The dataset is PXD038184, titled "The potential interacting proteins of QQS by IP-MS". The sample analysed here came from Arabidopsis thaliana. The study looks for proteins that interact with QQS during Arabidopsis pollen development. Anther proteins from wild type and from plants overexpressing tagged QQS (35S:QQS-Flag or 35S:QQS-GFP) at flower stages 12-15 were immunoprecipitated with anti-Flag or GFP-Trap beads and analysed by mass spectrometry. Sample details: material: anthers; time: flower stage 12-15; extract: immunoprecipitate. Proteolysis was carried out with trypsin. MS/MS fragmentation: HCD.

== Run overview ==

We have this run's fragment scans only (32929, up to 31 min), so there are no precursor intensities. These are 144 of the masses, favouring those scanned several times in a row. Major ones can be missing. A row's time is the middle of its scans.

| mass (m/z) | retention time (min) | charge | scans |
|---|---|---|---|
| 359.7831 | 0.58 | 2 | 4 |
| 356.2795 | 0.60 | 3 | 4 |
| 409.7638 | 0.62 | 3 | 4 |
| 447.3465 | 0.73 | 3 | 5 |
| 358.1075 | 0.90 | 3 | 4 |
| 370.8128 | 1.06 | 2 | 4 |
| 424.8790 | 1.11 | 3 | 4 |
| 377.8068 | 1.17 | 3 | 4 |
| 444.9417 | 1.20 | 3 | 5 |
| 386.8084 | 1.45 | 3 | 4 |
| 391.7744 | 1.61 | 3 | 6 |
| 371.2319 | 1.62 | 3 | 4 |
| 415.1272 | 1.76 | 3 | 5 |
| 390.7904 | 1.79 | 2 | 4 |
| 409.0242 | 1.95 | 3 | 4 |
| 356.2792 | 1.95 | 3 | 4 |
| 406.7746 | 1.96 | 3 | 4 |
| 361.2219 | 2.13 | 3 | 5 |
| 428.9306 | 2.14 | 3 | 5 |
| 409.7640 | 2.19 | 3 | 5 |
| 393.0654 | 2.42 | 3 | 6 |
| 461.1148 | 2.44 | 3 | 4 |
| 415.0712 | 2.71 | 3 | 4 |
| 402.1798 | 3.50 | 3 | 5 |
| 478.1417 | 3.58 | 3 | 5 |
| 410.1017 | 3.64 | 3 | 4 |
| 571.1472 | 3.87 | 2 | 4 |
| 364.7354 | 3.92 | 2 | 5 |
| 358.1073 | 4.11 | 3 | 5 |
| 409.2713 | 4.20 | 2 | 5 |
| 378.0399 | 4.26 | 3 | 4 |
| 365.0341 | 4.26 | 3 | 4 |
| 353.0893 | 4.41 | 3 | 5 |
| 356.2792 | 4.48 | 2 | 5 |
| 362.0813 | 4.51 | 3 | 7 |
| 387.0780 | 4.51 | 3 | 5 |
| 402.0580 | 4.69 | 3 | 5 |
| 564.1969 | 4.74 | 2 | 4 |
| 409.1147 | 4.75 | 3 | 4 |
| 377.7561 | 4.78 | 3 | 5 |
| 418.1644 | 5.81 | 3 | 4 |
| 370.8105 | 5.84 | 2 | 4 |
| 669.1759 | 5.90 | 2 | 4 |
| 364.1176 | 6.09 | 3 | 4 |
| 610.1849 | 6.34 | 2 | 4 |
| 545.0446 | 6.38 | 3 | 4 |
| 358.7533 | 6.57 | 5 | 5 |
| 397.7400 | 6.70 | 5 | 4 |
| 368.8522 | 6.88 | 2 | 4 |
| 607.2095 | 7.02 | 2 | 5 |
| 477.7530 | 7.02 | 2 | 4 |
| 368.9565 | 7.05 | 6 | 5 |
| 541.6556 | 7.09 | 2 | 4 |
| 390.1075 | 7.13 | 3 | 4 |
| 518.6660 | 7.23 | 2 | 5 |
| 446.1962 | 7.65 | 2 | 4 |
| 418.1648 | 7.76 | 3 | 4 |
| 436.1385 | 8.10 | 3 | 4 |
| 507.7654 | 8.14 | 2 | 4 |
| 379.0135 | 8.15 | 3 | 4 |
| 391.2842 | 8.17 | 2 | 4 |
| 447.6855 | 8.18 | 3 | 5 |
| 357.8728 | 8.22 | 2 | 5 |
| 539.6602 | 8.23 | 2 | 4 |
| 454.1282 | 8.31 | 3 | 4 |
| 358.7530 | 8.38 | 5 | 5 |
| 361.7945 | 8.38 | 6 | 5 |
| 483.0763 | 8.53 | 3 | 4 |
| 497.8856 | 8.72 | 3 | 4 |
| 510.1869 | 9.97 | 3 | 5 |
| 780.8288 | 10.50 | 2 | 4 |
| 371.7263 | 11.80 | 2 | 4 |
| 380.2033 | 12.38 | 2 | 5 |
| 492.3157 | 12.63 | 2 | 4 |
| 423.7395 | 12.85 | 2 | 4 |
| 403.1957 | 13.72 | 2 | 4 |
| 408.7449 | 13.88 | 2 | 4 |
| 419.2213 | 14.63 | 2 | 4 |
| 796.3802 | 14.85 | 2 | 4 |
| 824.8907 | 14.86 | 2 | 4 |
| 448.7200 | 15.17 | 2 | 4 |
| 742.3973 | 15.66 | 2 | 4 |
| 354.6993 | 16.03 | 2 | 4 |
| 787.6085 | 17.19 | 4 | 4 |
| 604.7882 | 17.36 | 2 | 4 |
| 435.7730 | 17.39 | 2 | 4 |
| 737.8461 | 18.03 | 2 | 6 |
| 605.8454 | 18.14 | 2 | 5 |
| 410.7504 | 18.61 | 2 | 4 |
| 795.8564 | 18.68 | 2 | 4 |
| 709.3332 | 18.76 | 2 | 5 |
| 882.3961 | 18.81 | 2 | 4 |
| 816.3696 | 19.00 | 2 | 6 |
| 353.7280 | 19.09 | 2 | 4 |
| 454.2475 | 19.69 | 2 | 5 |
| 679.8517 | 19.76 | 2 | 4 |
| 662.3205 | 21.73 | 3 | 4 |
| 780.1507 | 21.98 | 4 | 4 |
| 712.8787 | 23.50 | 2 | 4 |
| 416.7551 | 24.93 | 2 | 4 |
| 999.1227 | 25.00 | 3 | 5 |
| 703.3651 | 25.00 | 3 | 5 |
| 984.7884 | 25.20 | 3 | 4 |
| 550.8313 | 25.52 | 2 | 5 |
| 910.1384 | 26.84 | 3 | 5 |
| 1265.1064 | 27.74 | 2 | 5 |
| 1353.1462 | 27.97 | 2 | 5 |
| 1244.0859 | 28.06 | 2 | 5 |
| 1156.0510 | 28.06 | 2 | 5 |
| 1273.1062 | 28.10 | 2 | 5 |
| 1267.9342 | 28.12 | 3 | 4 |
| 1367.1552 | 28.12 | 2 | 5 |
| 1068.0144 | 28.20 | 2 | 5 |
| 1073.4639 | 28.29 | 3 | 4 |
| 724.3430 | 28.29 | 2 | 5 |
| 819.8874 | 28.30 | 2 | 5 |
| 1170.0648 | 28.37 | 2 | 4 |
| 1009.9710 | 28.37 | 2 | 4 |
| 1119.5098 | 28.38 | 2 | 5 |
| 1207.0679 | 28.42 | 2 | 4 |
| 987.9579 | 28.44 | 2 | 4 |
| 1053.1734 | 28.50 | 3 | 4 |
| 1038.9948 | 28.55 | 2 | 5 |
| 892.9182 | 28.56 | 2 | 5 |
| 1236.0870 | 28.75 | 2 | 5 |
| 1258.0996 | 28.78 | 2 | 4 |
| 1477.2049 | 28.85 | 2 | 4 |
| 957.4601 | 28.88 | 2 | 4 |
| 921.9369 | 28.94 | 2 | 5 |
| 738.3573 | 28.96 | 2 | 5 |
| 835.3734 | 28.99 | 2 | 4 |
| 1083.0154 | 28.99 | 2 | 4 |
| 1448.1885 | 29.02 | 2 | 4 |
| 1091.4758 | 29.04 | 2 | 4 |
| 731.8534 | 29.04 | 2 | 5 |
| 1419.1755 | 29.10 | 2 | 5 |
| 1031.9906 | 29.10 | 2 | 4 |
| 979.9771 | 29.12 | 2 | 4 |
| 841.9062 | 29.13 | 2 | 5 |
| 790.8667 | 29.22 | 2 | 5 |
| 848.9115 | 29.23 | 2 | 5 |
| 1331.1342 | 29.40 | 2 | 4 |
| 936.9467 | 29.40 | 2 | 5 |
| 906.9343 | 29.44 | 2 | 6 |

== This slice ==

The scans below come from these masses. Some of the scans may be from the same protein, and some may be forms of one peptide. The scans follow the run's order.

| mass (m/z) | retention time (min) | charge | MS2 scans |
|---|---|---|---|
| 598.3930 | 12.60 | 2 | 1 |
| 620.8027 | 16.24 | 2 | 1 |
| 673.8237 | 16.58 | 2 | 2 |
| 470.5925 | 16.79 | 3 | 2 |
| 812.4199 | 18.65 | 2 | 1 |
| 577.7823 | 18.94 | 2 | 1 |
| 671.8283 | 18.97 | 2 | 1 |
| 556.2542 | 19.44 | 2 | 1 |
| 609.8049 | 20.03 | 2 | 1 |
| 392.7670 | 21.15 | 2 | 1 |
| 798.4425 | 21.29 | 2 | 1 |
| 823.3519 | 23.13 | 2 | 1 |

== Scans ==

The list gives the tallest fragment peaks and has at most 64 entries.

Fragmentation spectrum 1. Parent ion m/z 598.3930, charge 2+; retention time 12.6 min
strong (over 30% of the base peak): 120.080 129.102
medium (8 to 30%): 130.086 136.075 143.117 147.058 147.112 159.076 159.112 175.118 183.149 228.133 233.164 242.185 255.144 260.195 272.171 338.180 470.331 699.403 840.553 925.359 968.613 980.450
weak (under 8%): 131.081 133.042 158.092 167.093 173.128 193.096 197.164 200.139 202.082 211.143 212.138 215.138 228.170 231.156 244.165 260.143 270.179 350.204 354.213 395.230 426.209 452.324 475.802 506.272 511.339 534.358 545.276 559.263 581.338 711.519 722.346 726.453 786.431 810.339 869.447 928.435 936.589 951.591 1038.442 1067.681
Peak annotations: {"147.112": "y1", "260.195": "y2", "470.331": "y4", "711.519": "y6", "840.553": "y7", "968.613": "y8", "1067.681": "y9", "228.170": "b2", "726.453": "b6", "936.589": "b8", "129.102": "y1-H2O", "130.086": "y1-NH3", "242.185": "y2-H2O", "452.324": "y4-H2O", "951.591": "y8-NH3", "475.802": "y8-H2O(2+)", "211.143": "b2-NH3", "581.338": "b5-NH3"}
Sequences that fit:
1. KVQEIKPIIK	secure
From: Leucine--tRNA ligase, cytoplasmic (At1g09620, F4I116)

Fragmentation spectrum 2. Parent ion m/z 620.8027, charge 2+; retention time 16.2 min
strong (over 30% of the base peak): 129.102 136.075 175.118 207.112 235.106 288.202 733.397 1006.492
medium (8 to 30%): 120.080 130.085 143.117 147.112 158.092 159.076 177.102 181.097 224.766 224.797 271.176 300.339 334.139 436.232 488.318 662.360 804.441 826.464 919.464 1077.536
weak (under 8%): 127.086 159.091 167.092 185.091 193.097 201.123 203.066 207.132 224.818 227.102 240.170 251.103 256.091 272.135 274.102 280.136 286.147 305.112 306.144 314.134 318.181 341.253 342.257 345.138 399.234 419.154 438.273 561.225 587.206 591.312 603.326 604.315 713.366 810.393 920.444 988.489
Peak annotations: {"175.118": "y1", "288.202": "y2", "488.318": "y4", "662.360": "y5", "733.397": "y6", "804.441": "y7", "919.464": "y8", "1006.492": "y9", "1077.536": "y10", "235.106": "b2", "158.092": "y1-NH3", "271.176": "y2-NH3", "988.489": "y9-H2O", "419.154": "b4-H2O", "561.225": "b6-H2O", "207.112": "a2", "159.076": "int AS", "201.123": "int TV", "203.066": "int SD", "256.091": "int ASD-H2O", "274.102": "int ASD", "345.138": "int ASDA", "136.075": "Y immonium"}
Sequences that fit:
1. YASDAAC(pam)TVLR	probable
From: T-complex protein 1 subunit theta (CCT8, Q94K05)

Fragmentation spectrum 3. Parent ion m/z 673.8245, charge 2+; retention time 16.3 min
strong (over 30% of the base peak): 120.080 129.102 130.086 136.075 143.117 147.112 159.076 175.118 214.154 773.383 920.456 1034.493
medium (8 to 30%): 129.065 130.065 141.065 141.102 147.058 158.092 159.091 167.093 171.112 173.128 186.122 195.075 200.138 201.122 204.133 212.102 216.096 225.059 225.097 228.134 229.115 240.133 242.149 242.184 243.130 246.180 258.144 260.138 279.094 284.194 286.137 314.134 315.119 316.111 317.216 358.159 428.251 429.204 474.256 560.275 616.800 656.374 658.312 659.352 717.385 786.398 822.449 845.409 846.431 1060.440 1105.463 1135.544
Peak annotations: {"175.118": "y1", "560.275": "y4", "659.352": "y5", "773.383": "y6", "920.456": "y7", "1034.493": "y8", "1135.544": "y9", "616.800": "y10(2+)", "212.102": "b2", "158.092": "y1-NH3", "195.075": "b2-NH3", "120.080": "F immonium"}
Sequences that fit:
1. NPTNFNVD(cam)NVR	favoured
From: T-complex protein 1 subunit theta (CCT8, Q94K05), if the peptide is right

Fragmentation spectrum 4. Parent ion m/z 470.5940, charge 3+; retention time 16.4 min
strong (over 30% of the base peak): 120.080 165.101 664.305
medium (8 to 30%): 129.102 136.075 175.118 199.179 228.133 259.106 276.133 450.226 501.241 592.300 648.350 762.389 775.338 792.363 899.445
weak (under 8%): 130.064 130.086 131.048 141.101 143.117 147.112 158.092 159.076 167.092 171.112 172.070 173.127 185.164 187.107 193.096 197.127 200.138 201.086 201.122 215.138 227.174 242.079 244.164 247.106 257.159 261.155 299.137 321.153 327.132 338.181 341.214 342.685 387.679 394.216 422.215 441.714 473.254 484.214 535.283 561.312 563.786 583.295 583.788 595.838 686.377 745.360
Peak annotations: {"175.118": "y1", "561.312": "y4", "648.350": "y5", "762.389": "y6", "899.445": "y7", "450.226": "y7(2+)", "535.283": "y9(2+)", "563.786": "y10(2+)", "592.300": "y11(2+)", "227.174": "b2", "341.214": "b4", "158.092": "y1-NH3", "257.159": "y2-NH3", "745.360": "y6-NH3", "441.714": "y7-NH3(2+)", "583.295": "y11-H2O(2+)", "583.788": "y11-NH3(2+)", "199.179": "a2", "172.070": "int GGG", "228.133": "int LGG", "422.215": "int GLHN"}
Sequences that fit:
1. LLGGGLHNSC(pam)IVR	favoured
From: T-complex protein 1 subunit theta (CCT8, Q94K05), if the peptide is right

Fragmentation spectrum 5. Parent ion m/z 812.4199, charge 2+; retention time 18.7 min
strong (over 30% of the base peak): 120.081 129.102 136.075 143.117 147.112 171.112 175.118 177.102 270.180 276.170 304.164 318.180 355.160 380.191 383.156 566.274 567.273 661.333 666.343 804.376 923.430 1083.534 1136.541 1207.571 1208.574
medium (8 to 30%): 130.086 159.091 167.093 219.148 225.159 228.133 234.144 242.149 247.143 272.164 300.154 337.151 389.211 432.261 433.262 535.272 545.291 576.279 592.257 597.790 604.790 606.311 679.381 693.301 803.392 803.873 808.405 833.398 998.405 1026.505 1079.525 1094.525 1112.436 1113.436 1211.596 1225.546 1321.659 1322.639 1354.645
Peak annotations: {"147.112": "y1", "535.272": "y4", "606.311": "y5", "808.405": "y7", "923.430": "y8", "1079.525": "y10", "1136.541": "y11", "1207.571": "y12", "1354.645": "y13", "171.112": "b2", "270.180": "b3", "129.102": "y1-H2O", "130.086": "y1-NH3", "143.117": "a2", "318.180": "int AVF", "120.081": "F immonium"}
Sequences that fit:
1. VAVFAGGVDTTATE(cam)TK	uncertain
From: T-complex protein 1 subunit theta (CCT8, Q94K05), if the peptide is right

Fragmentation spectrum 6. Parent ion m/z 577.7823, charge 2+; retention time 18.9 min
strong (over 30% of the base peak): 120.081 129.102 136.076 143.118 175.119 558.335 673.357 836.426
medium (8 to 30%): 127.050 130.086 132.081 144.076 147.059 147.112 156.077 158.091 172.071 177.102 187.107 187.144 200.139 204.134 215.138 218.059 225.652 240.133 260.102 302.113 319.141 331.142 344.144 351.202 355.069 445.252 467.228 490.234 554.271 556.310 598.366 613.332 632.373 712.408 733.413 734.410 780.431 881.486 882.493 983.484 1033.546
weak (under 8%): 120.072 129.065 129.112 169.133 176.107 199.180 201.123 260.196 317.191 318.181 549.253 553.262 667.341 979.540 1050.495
Peak annotations: {"175.119": "y1", "317.191": "y3", "445.252": "y4", "558.335": "y5", "673.357": "y6", "836.426": "y7", "983.484": "y8", "172.071": "b2", "319.141": "b3", "158.091": "y1-NH3", "302.113": "b3-NH3", "144.076": "a2", "120.081": "F immonium", "129.112": "R immonium", "136.076": "Y immonium"}
Sequences that fit:
1. NGFYDLQAAR	secure
From: Leucine--tRNA ligase, cytoplasmic (At1g09620, F4I116)

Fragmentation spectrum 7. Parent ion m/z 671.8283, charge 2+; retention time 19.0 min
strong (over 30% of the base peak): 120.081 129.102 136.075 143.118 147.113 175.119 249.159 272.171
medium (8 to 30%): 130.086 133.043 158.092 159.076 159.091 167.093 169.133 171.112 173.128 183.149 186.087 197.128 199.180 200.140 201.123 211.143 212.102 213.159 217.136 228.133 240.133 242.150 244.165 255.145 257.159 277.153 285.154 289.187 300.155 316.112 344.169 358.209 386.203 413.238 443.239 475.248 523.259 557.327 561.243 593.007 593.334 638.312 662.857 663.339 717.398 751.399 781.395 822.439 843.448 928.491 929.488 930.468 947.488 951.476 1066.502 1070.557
Peak annotations: {"147.113": "y1", "289.187": "y3", "475.248": "y4", "638.312": "y5", "751.399": "y6", "822.439": "y7", "951.476": "y8", "1066.502": "y9", "277.153": "b2", "129.102": "y1-H2O", "130.086": "y1-NH3", "200.140": "y2-H2O", "201.123": "y2-NH3", "249.159": "a2", "316.112": "int DEA", "136.075": "Y immonium"}
Sequences that fit:
1. LYDEALYE(cam)AAK	probable
From: Clathrin heavy chain 2 (CHC2, Q0WLB5) (or a close relative)

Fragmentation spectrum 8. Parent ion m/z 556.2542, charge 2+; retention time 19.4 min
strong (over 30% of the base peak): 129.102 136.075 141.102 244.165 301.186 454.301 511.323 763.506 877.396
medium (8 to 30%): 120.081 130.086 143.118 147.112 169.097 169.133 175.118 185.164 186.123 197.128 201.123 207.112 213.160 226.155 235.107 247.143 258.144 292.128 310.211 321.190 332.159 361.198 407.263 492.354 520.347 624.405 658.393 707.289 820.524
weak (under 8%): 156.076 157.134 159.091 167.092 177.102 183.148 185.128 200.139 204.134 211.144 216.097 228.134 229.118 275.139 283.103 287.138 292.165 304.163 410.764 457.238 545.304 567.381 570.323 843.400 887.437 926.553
Peak annotations: none
Sequences that fit: not identified

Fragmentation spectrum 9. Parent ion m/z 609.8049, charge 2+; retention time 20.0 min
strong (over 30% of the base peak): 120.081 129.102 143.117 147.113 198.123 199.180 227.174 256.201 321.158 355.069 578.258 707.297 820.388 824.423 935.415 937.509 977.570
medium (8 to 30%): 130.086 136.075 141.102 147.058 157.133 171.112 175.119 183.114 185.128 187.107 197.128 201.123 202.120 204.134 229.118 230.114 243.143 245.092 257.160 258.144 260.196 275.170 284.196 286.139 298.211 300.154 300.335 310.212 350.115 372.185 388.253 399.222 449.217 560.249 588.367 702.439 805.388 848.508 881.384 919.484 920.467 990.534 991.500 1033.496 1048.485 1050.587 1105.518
Peak annotations: {"147.113": "y1", "321.158": "y2", "449.217": "y4", "578.258": "y5", "707.297": "y6", "820.388": "y7", "935.415": "y8", "1048.485": "y9", "1105.518": "y10", "171.112": "b2", "284.196": "b3", "399.222": "b4", "129.102": "y1-H2O", "130.086": "y1-NH3", "560.249": "y5-H2O", "143.117": "a2", "256.201": "a3", "286.139": "int GID"}
Sequences that fit:
1. LGIDLEEGAC(pam)K	favoured
From: T-complex protein 1 subunit theta (CCT8, Q94K05), if the peptide is right

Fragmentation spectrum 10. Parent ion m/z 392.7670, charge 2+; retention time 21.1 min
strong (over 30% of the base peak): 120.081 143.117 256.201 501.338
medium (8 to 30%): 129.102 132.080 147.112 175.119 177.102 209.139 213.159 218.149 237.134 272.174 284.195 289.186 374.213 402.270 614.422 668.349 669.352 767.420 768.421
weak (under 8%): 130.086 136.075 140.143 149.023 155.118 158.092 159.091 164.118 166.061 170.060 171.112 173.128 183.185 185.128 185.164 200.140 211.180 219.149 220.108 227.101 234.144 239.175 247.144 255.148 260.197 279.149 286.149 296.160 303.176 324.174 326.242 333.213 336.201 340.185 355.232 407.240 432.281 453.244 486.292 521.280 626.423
Peak annotations: {"147.112": "y1", "218.149": "y2", "289.186": "y3", "402.270": "y4", "501.338": "y5", "614.422": "y6", "171.112": "b1", "284.195": "b2", "129.102": "y1-H2O", "130.086": "y1-NH3", "200.140": "y2-H2O", "143.117": "a1", "256.201": "a2", "185.128": "int LA", "185.164": "int LV-CO", "213.159": "int LV", "326.242": "int LVL", "355.232": "int VLAA"}
Sequences that fit:
1. (cam)-LLVLAAK	probable
From: T-complex protein 1 subunit theta (CCT8, Q94K05)

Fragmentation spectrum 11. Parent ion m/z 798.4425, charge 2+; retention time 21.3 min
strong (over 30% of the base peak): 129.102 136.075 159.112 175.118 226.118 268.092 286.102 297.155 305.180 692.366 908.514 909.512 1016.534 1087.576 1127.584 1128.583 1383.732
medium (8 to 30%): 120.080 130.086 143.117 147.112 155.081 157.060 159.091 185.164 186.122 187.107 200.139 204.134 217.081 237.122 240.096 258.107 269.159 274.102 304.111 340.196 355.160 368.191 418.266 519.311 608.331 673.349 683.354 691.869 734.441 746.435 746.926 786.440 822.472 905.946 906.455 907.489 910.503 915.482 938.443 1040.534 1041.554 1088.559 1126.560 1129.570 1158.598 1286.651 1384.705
Peak annotations: {"175.118": "y1", "786.440": "y6", "915.482": "y7", "1016.534": "y8", "1087.576": "y9", "1158.598": "y10", "1286.651": "y12", "1383.732": "y13", "692.366": "y13(2+)", "683.354": "y13-H2O(2+)", "185.164": "a2", "226.118": "int PGA", "297.155": "int PGAA", "368.191": "int PGAAA"}
Sequences that fit:
1. IVPGAAATEIE(cam)LAQR	favoured
From: T-complex protein 1 subunit theta (CCT8, Q94K05), if the peptide is right

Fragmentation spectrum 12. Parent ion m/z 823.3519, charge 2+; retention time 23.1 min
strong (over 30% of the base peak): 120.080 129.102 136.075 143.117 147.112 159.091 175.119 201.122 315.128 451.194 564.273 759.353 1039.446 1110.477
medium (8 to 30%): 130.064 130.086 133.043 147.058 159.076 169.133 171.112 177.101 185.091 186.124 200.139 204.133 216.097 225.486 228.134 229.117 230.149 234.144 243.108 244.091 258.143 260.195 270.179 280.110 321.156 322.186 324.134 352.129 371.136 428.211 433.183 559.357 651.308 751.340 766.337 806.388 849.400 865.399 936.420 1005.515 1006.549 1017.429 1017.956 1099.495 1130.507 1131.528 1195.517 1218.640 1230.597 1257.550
Peak annotations: {"175.119": "y1", "322.186": "y2", "651.308": "y5", "766.337": "y6", "865.399": "y7", "1039.446": "y8", "1110.477": "y9", "1257.550": "y10", "229.117": "b2", "371.136": "b3-H2O", "201.122": "a2", "120.080": "F immonium", "133.043": "C(cam) immonium"}
Sequences that fit:
1. EVC(cam)FAC(pam)VDAEEFR	probable
From: Clathrin heavy chain 2 (CHC2, Q0WLB5) (or a close relative)

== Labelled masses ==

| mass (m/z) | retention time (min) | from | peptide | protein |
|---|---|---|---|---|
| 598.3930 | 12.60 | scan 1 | KVQEIKPIIK | At1g09620 |
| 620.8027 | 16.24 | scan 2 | YASDAAC(pam)TVLR | CCT8 |
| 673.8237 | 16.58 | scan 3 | NPTNFNVD(cam)NVR (uncertain) | CCT8, if the peptide is right |
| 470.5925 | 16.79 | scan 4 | LLGGGLHNSC(pam)IVR (uncertain) | CCT8, if the peptide is right |
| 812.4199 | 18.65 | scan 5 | VAVFAGGVDTTATE(cam)TK (only a guess) | CCT8, if the peptide is right |
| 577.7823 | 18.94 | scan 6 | NGFYDLQAAR | At1g09620 |
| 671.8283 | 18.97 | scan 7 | LYDEALYE(cam)AAK | CHC2 (or a close relative) |
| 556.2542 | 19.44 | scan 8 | unassigned | - |
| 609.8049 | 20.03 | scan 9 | LGIDLEEGAC(pam)K (uncertain) | CCT8, if the peptide is right |
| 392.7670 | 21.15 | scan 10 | (cam)-LLVLAAK | CCT8 |
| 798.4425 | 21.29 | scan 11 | IVPGAAATEIE(cam)LAQR (uncertain) | CCT8, if the peptide is right |
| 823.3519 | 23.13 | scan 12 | EVC(cam)FAC(pam)VDAEEFR | CHC2 (or a close relative) |

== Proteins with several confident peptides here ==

- Scans 1 and 6: 2 peptides of Leucine--tRNA ligase, cytoplasmic (At1g09620, F4I116). These scans cover residues 489-498 and 822-831 of its 1091 residues.
- Scans 2 and 10: 2 peptides of T-complex protein 1 subunit theta (CCT8, Q94K05). These scans cover residues 85-91 and 511-521 of its 549 residues. Scans 3, 4, 5, 9 and 11 may belong here too.
- Scans 7 and 12: 2 peptides of Clathrin heavy chain 2 (CHC2, Q0WLB5). These scans cover residues 1219-1229 and 1269-1281 of its 1703 residues. Each could also come from a close relative.